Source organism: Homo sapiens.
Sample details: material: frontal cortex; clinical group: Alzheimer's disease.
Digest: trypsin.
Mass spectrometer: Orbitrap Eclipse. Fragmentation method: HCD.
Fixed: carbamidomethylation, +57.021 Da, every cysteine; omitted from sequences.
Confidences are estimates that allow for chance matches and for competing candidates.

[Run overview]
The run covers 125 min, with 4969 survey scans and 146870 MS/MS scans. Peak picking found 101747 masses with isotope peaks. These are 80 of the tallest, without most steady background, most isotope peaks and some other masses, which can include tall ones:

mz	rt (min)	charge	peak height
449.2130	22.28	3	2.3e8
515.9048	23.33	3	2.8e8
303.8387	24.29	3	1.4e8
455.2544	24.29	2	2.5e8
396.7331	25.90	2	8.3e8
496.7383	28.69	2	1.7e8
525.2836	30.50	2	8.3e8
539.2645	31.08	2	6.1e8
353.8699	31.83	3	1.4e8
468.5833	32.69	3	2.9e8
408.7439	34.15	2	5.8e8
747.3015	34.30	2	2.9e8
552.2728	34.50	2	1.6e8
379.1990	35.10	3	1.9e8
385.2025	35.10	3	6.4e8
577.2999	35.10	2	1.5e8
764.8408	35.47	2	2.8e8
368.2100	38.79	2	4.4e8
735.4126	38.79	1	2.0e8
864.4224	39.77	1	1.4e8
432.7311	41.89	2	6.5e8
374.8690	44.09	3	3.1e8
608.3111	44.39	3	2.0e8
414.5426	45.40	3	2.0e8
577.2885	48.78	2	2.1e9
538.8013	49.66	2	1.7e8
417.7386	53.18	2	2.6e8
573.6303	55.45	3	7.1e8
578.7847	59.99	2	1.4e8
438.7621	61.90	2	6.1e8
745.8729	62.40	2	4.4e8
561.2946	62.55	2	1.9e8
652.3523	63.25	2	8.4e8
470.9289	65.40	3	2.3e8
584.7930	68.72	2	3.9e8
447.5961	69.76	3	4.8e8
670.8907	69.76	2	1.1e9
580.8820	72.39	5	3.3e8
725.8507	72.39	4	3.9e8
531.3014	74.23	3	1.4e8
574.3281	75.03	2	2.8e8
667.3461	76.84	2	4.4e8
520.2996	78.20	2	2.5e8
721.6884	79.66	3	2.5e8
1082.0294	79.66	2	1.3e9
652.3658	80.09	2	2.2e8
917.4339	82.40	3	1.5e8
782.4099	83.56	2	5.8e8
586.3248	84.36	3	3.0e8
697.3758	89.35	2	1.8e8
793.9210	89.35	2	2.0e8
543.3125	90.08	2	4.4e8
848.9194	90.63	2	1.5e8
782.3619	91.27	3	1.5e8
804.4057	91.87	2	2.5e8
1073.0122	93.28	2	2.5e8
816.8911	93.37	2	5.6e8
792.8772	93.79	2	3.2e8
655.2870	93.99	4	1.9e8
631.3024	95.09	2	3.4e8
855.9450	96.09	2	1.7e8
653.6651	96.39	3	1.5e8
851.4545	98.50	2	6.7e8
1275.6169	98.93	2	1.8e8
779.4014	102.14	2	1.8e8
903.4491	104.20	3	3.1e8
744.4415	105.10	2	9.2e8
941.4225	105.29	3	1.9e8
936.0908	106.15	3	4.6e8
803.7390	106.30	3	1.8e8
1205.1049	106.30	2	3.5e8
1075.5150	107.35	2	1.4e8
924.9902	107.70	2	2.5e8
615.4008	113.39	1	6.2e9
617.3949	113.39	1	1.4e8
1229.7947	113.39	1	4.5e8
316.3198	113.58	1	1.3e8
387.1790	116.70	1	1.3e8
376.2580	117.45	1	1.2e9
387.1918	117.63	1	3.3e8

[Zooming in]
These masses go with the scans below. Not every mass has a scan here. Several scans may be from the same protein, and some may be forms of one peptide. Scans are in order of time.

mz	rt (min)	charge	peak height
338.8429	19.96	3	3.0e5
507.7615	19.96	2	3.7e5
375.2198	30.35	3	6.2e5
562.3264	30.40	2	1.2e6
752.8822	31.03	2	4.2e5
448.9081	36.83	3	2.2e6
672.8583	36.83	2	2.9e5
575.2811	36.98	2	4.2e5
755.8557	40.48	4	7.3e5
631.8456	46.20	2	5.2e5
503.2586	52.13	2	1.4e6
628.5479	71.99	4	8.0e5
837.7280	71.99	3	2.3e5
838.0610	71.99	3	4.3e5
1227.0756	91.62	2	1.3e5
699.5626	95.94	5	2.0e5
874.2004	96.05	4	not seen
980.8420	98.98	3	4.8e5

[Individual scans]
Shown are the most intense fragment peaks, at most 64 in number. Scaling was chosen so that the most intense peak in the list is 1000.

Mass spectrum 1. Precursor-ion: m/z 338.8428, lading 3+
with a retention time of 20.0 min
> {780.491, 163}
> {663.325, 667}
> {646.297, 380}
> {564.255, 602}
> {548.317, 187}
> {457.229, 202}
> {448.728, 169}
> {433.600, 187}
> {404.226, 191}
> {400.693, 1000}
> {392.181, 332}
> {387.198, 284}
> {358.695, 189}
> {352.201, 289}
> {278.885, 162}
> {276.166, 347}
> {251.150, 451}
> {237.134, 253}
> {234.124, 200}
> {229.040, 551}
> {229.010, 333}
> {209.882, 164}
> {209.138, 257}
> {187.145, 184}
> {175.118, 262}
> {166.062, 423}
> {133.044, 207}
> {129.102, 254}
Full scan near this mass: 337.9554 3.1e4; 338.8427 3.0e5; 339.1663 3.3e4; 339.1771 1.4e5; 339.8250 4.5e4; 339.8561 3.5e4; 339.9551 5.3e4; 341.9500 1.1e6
Best candidate: TIHVCQTR
Confidence in the match: firm
Peak assignments:
| m/z | ion |
|---|---|
| 400.693 | y6²⁺ |
| 663.325 | y5 |
| 564.255 | y4 |
| 251.150 | int. IH |
| 646.297 | y5-NH3 |
| 276.166 | y2 |
| 392.181 | y6-NH3²⁺ |
| 352.201 | b3 |
| 387.198 | y3-NH3 |
| 175.118 | y1 |
| 209.138 | int. HV-CO |
| 237.134 | int. HV |
| 133.044 | imm(C(cam)) |
| 457.229 | y7²⁺ |
| 404.226 | y3 |
| 187.145 | a2 |
| 448.728 | y7-NH3²⁺ |

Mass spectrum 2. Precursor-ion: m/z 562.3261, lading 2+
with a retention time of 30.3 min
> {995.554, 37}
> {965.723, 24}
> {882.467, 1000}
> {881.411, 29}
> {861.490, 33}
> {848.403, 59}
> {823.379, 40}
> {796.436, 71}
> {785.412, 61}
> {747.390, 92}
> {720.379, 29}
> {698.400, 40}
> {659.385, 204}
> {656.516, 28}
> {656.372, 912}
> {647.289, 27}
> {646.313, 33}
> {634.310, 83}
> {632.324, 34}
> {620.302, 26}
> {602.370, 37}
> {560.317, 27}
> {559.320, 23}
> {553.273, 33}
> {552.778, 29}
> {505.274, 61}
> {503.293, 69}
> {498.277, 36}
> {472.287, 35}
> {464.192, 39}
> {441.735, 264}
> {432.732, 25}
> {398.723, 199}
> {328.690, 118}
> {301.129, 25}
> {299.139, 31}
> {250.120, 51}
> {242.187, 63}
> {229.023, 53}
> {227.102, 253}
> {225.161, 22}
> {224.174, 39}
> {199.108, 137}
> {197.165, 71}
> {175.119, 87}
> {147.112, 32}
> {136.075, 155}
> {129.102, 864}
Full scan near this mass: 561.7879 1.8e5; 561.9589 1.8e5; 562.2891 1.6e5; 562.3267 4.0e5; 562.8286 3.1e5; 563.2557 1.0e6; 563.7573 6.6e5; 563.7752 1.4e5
Best candidate: KIPEPSPVTR
Confidence in the match: firm
Peak assignments:
| m/z | ion |
|---|---|
| 882.467 | y8 |
| 656.372 | y6 |
| 441.735 | y8²⁺ |
| 227.102 | int. PE |
| 199.108 | int. PE-CO |
| 328.690 | y6²⁺ |
| 175.119 | y1 |
| 242.187 | b2 |
| 785.412 | y7 |
| 224.174 | b2-H2O |
| 995.554 | y9 |
| 498.277 | y9²⁺ |
| 472.287 | y4 |
| 432.732 | y8-H2O²⁺ |
| 559.320 | y5 |
| 225.161 | b2-NH3 |

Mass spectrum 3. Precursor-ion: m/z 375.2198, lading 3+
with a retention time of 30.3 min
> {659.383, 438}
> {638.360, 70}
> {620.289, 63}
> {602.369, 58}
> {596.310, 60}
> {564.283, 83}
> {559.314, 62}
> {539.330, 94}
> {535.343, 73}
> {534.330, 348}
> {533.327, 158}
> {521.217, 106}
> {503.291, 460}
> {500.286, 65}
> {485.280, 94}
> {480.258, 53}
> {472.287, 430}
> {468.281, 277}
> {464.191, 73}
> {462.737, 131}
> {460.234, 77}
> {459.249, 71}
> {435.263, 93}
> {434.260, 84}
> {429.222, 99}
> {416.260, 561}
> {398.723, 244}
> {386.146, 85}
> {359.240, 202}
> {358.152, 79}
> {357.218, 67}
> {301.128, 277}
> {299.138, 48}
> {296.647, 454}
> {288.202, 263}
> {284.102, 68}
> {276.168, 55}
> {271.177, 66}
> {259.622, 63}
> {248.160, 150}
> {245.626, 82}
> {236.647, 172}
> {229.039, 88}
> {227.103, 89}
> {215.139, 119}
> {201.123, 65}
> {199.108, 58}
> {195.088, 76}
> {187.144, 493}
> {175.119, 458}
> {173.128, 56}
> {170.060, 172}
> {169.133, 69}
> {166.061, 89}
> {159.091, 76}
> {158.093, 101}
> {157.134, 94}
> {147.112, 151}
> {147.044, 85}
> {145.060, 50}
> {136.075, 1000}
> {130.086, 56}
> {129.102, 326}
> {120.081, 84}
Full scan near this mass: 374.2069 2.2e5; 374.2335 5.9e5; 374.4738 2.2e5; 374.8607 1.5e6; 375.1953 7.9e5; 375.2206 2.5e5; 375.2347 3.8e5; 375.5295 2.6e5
The same neutral mass as scan 2, in a different charge state and at about the same time. Shared peaks include that scan's y1, y4 and y5.
Best candidate: KIPEPSPVTR
Confidence in the match: firm
Peak assignments:
| m/z | ion |
|---|---|
| 175.119 | y1 |
| 472.287 | y4 |
| 468.281 | b4 |
| 236.647 | y4²⁺ |
| 158.093 | y1-NH3 |
| 638.360 | y6-H2O |
| 559.314 | y5 |
| 276.168 | y2 |
Looks chimeric with: YYHGVSGALR, 3+, precursor 374.86. Ions: y2 288.202, y3 359.240, y4 416.260, b3 464.191, y5 503.291, b4 521.217, y7 659.383

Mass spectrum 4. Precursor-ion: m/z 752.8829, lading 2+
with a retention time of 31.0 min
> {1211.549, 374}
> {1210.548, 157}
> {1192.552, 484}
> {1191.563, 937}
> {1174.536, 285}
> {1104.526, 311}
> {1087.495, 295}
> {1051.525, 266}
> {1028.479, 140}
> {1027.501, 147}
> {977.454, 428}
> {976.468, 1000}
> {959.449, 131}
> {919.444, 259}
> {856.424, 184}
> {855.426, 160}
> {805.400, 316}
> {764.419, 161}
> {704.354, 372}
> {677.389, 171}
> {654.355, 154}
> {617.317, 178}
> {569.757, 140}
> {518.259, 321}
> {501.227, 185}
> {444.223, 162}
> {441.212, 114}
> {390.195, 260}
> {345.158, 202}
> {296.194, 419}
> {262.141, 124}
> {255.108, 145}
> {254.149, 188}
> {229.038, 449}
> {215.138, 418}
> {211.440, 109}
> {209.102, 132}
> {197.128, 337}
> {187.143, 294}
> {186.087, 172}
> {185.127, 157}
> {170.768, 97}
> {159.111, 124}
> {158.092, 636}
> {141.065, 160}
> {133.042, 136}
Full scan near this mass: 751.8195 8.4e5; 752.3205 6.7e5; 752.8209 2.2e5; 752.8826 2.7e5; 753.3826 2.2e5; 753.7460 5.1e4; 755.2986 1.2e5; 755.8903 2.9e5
Best candidate: LTVSQGNTSVQQDK
Confidence in the match: firm
Peak assignments:
| m/z | ion |
|---|---|
| 976.468 | y9 |
| 1191.563 | y11 |
| 158.092 | int. QG-CO |
| 296.194 | b3-H2O |
| 215.138 | b2 |
| 704.354 | y6 |
| 197.128 | b2-H2O |
| 518.259 | y4 |
| 805.400 | y7 |
| 1104.526 | y10 |
| 1087.495 | y10-NH3 |
| 187.143 | a2 |
| 1174.536 | y11-NH3 |
| 390.195 | y3 |
| 919.444 | y8 |
| 501.227 | y4-NH3 |
| 617.317 | y5 |
| 186.087 | int. QG |
| 959.449 | y9-NH3 |
| 262.141 | y2 |

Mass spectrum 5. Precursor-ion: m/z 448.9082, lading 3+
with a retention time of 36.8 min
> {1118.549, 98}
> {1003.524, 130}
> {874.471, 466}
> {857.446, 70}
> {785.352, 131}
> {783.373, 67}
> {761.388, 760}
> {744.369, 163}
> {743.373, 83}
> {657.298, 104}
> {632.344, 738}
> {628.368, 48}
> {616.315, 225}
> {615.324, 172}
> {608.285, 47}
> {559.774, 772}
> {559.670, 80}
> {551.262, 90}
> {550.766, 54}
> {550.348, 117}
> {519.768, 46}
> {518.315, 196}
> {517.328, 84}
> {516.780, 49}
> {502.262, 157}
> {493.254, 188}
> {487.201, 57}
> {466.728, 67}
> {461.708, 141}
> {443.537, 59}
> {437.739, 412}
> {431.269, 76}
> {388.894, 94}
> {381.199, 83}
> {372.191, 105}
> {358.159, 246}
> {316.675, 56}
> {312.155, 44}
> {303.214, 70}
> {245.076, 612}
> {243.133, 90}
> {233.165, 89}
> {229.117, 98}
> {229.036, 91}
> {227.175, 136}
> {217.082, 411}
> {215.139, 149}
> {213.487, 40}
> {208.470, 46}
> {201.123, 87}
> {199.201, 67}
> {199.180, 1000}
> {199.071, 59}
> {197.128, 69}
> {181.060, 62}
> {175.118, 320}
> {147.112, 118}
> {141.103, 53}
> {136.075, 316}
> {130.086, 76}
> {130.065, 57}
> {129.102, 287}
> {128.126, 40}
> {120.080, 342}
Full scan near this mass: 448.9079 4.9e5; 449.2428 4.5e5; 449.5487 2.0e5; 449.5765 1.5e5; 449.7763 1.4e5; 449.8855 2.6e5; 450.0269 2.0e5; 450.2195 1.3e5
Best candidate: LIDELENSQKR
Confidence in the match: firm
Peak assignments:
| m/z | ion |
|---|---|
| 199.180 | a2 |
| 559.774 | y9²⁺ |
| 761.388 | y6 |
| 632.344 | y5 |
| 245.076 | int. DE |
| 874.471 | y7 |
| 437.739 | y7²⁺ |
| 217.082 | int. DE-CO |
| 175.118 | y1 |
| 358.159 | int. IDE |
| 616.315 | y10²⁺ |
| 493.254 | y8-H2O²⁺ |
| 615.324 | y5-NH3 |
| 744.369 | y6-NH3 |
| 502.262 | y8²⁺ |
| 215.139 | int. EL-CO |
| 227.175 | b2 |
| 1003.524 | y8 |
| 372.191 | y6-H2O²⁺ |
| 1118.549 | y9 |
| 229.117 | int. ID |
| 243.133 | int. EL |
| 551.262 | y9-NH3²⁺ |
| 201.123 | int. ID-CO |
| 743.373 | y6-H2O |
| 381.199 | y6²⁺ |
| 431.269 | y3 |
| 303.214 | y2 |
| 857.446 | y7-NH3 |
| 487.201 | int. DELE |
| 316.675 | y5²⁺ |
| 550.766 | y9-H2O²⁺ |

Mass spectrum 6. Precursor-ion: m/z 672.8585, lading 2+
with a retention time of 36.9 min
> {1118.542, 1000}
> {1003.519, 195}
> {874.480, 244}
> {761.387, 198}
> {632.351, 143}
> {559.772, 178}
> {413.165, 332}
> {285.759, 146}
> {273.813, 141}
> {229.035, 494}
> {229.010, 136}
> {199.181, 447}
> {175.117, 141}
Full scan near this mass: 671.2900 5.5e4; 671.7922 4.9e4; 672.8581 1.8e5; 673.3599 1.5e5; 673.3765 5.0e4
The same neutral mass as scan 5, at another charge and at about the same time. The peaks in common include scan 5's y1, y5, y6, y7, y8, y9 and y9²⁺.
Best candidate: LIDELENSQKR
Confidence in the match: firm
Peak assignments:
| m/z | ion |
|---|---|
| 1118.542 | y9 |
| 199.181 | a2 |
| 874.480 | y7 |
| 761.387 | y6 |
| 1003.519 | y8 |
| 559.772 | y9²⁺ |
| 632.351 | y5 |
| 175.117 | y1 |

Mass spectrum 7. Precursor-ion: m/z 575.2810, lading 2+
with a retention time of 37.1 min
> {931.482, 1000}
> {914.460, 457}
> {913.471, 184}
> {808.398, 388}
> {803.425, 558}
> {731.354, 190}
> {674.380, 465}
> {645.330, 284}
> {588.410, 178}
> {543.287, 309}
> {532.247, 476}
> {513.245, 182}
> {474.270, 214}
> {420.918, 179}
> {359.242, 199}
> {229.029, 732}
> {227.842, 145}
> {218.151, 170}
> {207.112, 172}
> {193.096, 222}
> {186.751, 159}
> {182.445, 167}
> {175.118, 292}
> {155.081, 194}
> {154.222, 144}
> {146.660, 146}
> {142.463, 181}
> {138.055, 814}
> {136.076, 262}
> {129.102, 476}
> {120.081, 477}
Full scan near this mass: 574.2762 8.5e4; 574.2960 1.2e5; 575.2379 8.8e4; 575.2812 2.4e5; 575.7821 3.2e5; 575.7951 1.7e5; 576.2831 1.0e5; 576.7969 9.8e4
Best candidate: AM(ox)QETVDALR
Confidence in the match: firm
Peak assignments:
| m/z | ion |
|---|---|
| 931.482 | y8 |
| 803.425 | y7 |
| 674.380 | y6 |
| 914.460 | y8-NH3 |
| 175.118 | y1 |
| 474.270 | y4 |
| 359.242 | y3 |
| 155.081 | b2-CH4SO |
| 913.471 | y8-H2O |

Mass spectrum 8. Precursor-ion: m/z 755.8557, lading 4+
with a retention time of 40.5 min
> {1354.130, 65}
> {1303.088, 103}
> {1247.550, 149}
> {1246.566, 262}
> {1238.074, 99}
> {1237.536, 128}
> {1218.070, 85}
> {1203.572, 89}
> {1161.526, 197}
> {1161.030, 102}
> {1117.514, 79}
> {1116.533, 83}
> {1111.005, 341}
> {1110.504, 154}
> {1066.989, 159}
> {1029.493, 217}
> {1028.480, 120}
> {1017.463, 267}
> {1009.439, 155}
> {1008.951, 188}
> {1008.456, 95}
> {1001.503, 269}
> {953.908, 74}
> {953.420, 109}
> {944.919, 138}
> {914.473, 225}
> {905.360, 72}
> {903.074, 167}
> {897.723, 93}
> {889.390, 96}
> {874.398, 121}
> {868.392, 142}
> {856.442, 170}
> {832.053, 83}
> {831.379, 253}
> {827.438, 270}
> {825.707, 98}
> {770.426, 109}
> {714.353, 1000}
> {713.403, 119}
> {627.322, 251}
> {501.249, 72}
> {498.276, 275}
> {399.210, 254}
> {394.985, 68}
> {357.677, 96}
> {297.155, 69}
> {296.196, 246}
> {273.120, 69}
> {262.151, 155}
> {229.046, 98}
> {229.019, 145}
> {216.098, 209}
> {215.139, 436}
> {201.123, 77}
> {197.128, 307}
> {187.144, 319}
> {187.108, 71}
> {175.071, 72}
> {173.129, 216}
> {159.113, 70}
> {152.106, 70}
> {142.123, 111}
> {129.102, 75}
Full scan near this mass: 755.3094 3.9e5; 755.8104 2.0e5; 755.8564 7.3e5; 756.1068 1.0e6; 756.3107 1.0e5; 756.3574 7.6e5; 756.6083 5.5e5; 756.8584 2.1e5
Best candidate: LTVSQGNTSVQQDKSDESDSSLSEVHSR
Confidence in the match: firm
Peak assignments:
| m/z | ion |
|---|---|
| 714.353 | y6 |
| 215.139 | b2 |
| 1111.005 | y20²⁺ M+1 |
| 187.144 | a2 |
| 197.128 | b2-H2O |
| 498.276 | y4 |
| 827.438 | y7 |
| 1001.503 | y9 |
| 1017.463 | y18²⁺ |
| 1246.566 | y23²⁺ |
| 399.210 | y3 |
| 831.379 | y23³⁺ |
| 627.322 | y5 |
| 296.196 | b3-H2O |
| 914.473 | y8 |
| 173.129 | int. TV-CO |
| 216.098 | int. SQ |
| 1161.526 | y21²⁺ M+1 |
| 1008.951 | y18-NH3²⁺ |
| 903.074 | y25³⁺ |
| 1066.989 | y19²⁺ |
| 262.151 | y2 |
| 1110.504 | y20²⁺ |
| 944.919 | y17-NH3²⁺ |
| 1237.536 | y23-H2O²⁺ |
| 953.420 | y17²⁺ |
| 1303.088 | b25-NH3²⁺ |
| 1161.030 | y21²⁺ |
| 889.390 | y16²⁺ |
| 357.677 | y6²⁺ |
| 1008.456 | y18-H2O²⁺ |
| 1203.572 | y11 |
| 1218.070 | y22²⁺ |
| 1116.533 | y10 |
| 201.123 | int. TV |
| 501.249 | y9²⁺ |
| 175.071 | int. SS |
| 187.108 | int. VS |
| 159.113 | int. VS-CO |
| 273.120 | int. SQG |
| 1354.130 | y25²⁺ |

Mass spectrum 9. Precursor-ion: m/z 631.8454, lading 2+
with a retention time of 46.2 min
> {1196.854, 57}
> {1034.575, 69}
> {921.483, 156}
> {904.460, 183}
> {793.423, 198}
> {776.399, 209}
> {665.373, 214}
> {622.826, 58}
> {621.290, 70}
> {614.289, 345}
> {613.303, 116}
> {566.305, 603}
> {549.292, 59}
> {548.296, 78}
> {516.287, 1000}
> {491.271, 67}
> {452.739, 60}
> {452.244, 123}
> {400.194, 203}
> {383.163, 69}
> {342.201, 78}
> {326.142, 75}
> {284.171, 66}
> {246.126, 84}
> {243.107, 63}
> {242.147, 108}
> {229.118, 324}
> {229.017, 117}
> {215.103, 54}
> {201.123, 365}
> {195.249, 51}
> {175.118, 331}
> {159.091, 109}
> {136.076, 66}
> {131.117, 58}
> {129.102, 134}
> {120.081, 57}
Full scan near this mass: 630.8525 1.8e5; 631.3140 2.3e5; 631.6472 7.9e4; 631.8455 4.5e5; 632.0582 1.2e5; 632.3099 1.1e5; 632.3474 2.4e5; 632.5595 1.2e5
Best candidate: DLLQQVPNAHK
Confidence in the match: firm
Peak assignments:
| m/z | ion |
|---|---|
| 566.305 | y5 |
| 201.123 | a2 |
| 229.118 | b2 |
| 665.373 | y6 |
| 776.399 | y7-NH3 |
| 793.423 | y7 |
| 904.460 | y8-NH3 |
| 921.483 | y8 |
| 129.102 | y1-H2O |
| 452.244 | b4-H2O |
| 342.201 | b3 |
| 1034.575 | y9 |
| 284.171 | y2 |
| 452.739 | y8-NH3²⁺ |

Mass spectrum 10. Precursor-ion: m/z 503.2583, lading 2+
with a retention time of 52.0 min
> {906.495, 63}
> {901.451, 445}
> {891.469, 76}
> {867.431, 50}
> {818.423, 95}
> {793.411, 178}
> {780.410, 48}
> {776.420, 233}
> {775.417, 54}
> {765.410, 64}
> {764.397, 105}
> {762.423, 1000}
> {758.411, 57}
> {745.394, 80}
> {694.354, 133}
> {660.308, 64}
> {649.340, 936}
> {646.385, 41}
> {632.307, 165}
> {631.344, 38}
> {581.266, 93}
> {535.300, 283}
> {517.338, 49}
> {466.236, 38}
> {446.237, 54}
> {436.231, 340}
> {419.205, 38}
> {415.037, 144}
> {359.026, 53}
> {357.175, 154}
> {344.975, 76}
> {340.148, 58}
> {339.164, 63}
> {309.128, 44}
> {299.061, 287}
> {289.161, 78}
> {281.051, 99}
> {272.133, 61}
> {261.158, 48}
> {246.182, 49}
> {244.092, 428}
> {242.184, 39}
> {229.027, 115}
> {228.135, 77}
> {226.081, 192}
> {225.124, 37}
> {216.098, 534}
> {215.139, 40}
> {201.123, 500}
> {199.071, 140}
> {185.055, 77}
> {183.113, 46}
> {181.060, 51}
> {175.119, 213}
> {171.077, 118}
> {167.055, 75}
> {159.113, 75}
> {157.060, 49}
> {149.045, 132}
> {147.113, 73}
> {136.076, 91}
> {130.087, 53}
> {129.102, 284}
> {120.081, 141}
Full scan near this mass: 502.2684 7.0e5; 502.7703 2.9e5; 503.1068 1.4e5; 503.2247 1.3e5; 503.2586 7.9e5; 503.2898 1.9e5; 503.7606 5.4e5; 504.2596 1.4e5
Best candidate: NELNVFNR
Confidence in the match: firm
Peak assignments:
| m/z | ion |
|---|---|
| 762.423 | y6 |
| 649.340 | y5 |
| 216.098 | a2 |
| 244.092 | b2 |
| 436.231 | y3 |
| 535.300 | y4 |
| 175.119 | y1 |
| 226.081 | b2-H2O |
| 632.307 | y5-NH3 |
| 357.175 | b3 |
| 120.081 | imm(F) |
| 745.394 | y6-NH3 |
| 289.161 | y2 |
| 228.135 | int. LN |
| 891.469 | y7 |
| 339.164 | b3-H2O |
| 272.133 | y2-NH3 |
| 340.148 | b3-NH3 |
| 446.237 | y7²⁺ |
| 419.205 | y3-NH3 |

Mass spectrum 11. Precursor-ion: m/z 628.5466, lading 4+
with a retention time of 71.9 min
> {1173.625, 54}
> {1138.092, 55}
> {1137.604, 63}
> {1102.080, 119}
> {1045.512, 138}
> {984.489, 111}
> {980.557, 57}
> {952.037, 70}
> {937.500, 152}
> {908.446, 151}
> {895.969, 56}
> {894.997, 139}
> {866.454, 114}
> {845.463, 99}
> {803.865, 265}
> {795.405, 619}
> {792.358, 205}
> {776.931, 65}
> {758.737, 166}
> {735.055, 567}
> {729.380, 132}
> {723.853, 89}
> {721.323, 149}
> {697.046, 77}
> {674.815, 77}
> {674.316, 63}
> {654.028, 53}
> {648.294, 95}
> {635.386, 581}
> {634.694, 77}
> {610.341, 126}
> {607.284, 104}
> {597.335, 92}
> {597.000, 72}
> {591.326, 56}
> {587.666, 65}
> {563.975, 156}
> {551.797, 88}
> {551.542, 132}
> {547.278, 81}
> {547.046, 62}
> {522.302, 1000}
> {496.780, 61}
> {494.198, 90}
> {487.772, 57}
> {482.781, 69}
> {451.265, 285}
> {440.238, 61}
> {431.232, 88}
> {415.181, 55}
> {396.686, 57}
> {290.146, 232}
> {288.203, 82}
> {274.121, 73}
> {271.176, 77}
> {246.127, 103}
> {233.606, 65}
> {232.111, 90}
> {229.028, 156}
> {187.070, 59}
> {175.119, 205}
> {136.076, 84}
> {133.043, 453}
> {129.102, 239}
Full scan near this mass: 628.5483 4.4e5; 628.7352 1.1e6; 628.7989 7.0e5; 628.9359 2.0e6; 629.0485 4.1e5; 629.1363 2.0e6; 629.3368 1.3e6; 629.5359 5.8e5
Best candidate: GHDSPINAICVNSTHIFTAADDR
Confidence in the match: firm
Peak assignments:
| m/z | ion |
|---|---|
| 133.043 | imm(C(cam)) |
| 803.865 | y14²⁺ |
| 290.146 | y2 |
| 792.358 | b8 |
| 175.119 | y1 |
| 908.446 | y8 |
| 721.323 | b7 |
| 1045.512 | y9 |
| 607.284 | b6 |
| 648.294 | y6 |
| 494.198 | b5 |
| 723.853 | y13²⁺ |
| 674.815 | y12²⁺ M+1 |
| 674.316 | y12²⁺ |
| 396.686 | b8²⁺ |
Looks chimeric with: NSKPIHTTILNPHVHVIGEDAACIAYIR, 5+, precursor 628.73. Ions: y2 288.203, y3 451.265, y4 522.302, y5 635.386, y7 866.454

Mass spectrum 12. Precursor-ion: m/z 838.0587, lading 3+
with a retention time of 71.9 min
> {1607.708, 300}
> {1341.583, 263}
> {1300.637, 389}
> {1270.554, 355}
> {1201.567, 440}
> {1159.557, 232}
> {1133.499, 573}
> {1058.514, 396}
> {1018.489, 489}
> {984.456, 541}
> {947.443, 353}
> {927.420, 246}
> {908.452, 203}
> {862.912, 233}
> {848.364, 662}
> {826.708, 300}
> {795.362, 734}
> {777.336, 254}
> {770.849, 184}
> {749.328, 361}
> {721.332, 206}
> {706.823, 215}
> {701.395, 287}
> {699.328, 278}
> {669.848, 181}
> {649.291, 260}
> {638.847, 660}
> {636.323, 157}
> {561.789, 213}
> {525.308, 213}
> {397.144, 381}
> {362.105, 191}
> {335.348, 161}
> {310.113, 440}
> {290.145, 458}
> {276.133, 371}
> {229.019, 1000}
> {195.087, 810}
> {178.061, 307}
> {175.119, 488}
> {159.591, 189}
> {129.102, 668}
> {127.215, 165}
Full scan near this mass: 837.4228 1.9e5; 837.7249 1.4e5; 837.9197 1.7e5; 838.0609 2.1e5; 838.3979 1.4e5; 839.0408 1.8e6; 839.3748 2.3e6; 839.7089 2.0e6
Relative to scan 11, this peptide measures about 1.00 Da heavier. Recurring here: scan 11's b7, y1, y2 and y8.
Best candidate: GHDSPINAICVN(deam)STHIFTAADDR
Confidence in the match: tentative
Could also be: GHDSPINAICVNSTHIFTAADDR via the M+1 peak, speculative
Peak assignments for the leading candidate:
| m/z | ion |
|---|---|
| 195.087 | b2 |
| 795.362 | y7 |
| 175.119 | y1 |
| 290.145 | y2 |
| 310.113 | b3 |
| 1058.514 | y19²⁺ |
| 397.144 | b4 |
| 1607.708 | y14 |
| 1159.557 | y21²⁺ |
| 721.332 | b7 |
| 908.452 | y8 |

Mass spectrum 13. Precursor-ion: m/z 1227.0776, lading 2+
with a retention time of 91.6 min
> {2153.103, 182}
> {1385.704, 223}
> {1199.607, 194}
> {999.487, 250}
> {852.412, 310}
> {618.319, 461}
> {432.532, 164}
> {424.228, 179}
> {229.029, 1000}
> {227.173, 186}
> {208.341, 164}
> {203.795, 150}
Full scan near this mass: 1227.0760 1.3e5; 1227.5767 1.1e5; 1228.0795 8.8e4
Best candidate: LIEGCFEGYNATVFAYGQTGAGK
Confidence in the match: tentative
Peak assignments:
| m/z | ion |
|---|---|
| 618.319 | y7 |
| 852.412 | y9 |
| 999.487 | y10 |
| 1199.607 | y12 |
| 227.173 | b2 |

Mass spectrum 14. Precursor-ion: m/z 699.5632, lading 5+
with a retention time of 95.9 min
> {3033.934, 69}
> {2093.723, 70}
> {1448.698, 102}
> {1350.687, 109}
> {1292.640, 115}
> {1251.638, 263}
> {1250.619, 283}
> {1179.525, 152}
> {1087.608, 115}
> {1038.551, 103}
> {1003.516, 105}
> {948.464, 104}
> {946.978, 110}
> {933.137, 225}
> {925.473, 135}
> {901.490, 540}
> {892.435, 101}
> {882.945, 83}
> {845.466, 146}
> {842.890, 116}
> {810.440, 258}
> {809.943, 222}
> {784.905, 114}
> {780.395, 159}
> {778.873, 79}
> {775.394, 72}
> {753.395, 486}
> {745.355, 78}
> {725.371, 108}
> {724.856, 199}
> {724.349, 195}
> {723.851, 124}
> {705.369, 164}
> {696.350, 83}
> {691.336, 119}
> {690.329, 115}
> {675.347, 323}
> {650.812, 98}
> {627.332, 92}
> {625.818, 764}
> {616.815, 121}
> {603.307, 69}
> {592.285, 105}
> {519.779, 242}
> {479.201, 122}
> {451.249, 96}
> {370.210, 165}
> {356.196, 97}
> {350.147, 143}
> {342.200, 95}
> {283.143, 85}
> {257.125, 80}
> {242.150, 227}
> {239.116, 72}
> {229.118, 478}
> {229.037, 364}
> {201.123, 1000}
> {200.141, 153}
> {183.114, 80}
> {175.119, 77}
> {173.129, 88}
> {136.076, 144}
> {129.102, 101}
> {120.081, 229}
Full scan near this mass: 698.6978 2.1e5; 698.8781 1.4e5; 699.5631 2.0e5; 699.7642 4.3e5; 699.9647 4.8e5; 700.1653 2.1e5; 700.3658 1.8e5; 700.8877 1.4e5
Best candidate: DLLQQVPNAHKDWVCALGVVPDHPVLLSGCR
Confidence in the match: firm
Peak assignments:
| m/z | ion |
|---|---|
| 201.123 | a2 |
| 625.818 | y11²⁺ |
| 901.490 | y8 |
| 753.395 | y14²⁺ |
| 229.118 | b2 |
| 675.347 | y12²⁺ |
| 1250.619 | y11 |
| 810.440 | y15²⁺ M+1 |
| 519.779 | y9²⁺ |
| 242.150 | int. LQ |
| 933.137 | y25³⁺ |
| 809.943 | y15²⁺ |
| 370.210 | int. LQQ |
| 705.369 | y6 |
| 845.466 | y16²⁺ |
| 350.147 | int. PDH |
| 925.473 | y17²⁺ |
| 479.201 | y4 |
| 616.815 | y11-H2O²⁺ |
| 1350.687 | y24²⁺ |
| 592.285 | y5 |
| 1038.551 | y9 |
| 451.249 | y8²⁺ |
| 342.200 | b3 |
| 257.125 | int. QQ |
| 175.119 | y1 |

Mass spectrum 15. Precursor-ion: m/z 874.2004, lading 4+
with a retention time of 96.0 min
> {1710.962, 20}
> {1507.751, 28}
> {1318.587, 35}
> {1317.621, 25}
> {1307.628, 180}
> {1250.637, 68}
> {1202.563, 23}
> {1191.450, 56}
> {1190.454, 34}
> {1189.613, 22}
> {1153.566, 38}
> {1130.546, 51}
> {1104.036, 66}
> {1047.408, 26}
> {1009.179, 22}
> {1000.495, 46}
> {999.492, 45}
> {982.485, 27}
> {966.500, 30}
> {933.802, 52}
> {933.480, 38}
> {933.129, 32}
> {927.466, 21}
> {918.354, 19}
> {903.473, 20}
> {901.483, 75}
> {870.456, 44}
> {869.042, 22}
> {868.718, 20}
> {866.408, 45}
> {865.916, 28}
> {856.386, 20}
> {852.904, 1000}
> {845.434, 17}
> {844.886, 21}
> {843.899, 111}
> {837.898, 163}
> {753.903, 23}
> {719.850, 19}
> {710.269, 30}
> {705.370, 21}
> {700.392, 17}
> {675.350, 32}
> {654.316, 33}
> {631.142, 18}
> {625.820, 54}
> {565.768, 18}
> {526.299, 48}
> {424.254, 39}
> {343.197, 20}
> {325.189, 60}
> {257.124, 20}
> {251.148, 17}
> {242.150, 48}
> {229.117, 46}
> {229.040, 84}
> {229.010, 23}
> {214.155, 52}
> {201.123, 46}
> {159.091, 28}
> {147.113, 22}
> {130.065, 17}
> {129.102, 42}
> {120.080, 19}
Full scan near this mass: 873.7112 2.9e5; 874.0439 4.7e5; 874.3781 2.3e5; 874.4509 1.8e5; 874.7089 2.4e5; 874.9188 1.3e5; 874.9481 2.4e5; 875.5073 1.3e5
The same neutral mass as scan 14, at another charge and at about the same time. Shared peaks include that scan's b2, y6, y8, y11, y11²⁺, y12²⁺ and y25³⁺.
Best candidate: DLLQQVPNAHKDWVCALGVVPDHPVLLSGCR
Confidence in the match: good
Peak assignments:
| m/z | ion |
|---|---|
| 901.483 | y8 |
| 1250.637 | y11 |
| 625.820 | y11²⁺ |
| 229.117 | b2 |
| 201.123 | a2 |
| 1153.566 | y10 |
| 933.129 | y25³⁺ |
| 675.350 | y12²⁺ |
| 966.500 | y18-NH3²⁺ |
| 159.091 | imm(W) |
| 1189.613 | y21²⁺ |
| 705.370 | y6 |

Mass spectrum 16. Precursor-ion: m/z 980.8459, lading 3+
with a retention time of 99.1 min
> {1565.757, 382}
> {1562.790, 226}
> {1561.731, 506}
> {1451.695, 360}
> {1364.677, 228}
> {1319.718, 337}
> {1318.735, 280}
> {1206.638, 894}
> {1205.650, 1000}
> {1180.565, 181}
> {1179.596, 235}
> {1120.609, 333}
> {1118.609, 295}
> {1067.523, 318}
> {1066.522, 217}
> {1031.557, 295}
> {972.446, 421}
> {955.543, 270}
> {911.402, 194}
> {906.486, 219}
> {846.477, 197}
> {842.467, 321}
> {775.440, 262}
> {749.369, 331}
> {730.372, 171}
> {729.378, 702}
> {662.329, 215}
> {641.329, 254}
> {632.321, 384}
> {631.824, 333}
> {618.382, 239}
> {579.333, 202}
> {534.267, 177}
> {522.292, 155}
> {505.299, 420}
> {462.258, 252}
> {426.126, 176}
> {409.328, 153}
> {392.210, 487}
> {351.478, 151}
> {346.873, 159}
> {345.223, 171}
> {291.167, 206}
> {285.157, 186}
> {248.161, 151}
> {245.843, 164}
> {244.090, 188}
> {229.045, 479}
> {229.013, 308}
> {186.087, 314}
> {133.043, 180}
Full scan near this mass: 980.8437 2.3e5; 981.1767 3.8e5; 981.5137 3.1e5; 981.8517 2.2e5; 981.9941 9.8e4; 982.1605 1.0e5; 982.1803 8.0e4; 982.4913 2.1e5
Best candidate: LTGHLGPVMCLTVDQISSGQDLIITGSK
Confidence in the match: firm
Peak assignments:
| m/z | ion |
|---|---|
| 1205.650 | y12 |
| 392.210 | y4 |
| 505.299 | y5 |
| 632.321 | b12-H2O²⁺ M+1 |
| 631.824 | b12-H2O²⁺ |
| 1118.609 | y11 |
| 1031.557 | y10 |
| 1318.735 | y13 |
| 775.440 | b8 |
| 618.382 | y6 |
| 1179.596 | b11 |
| 906.486 | b9 |
| 1066.522 | b10 |
| 291.167 | y3 |
| 579.333 | b6 |
| 846.477 | y8 |
| 133.043 | imm(C(cam)) |

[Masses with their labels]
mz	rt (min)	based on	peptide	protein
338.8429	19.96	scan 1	TIHVCQTR	KIF21A
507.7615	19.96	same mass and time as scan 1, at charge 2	TIHVCQTR	KIF21A
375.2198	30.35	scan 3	KIPEPSPVTR	KIF21A
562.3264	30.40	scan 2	KIPEPSPVTR	KIF21A
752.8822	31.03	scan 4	LTVSQGNTSVQQDK	KIF21A
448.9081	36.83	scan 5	LIDELENSQKR	KIF21A
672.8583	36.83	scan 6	LIDELENSQKR	KIF21A
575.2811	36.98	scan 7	AM(ox)QETVDALR	KIF21A
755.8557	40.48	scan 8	LTVSQGNTSVQQDKSDESDSSLSEVHSR	a variant or close relative of KIF21A
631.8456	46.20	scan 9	DLLQQVPNAHK	KIF21A
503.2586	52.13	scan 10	NELNVFNR	KIF21A
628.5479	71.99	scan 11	GHDSPINAICVNSTHIFTAADDR	KIF21A
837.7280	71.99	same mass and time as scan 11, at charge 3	GHDSPINAICVNSTHIFTAADDR	KIF21A
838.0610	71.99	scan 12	GHDSPINAICVN(deam)STHIFTAADDR (uncertain)	KIF21A, if the peptide is right
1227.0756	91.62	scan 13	LIEGCFEGYNATVFAYGQTGAGK (uncertain)	KIF21A, if the peptide is right
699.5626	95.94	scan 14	DLLQQVPNAHKDWVCALGVVPDHPVLLSGCR	KIF21A
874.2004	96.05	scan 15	DLLQQVPNAHKDWVCALGVVPDHPVLLSGCR	KIF21A
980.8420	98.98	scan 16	LTGHLGPVMCLTVDQISSGQDLIITGSK	KIF21A

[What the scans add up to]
- Scans 1, 2, 3, 4, 5, 6, 7, 8, 9, 10, 11, 14, 15 and 16: 11 peptides of Kinesin-like protein KIF21A (KIF21A, Q7Z4S6) or of its close relatives. Scans 12 and 13 may belong here too.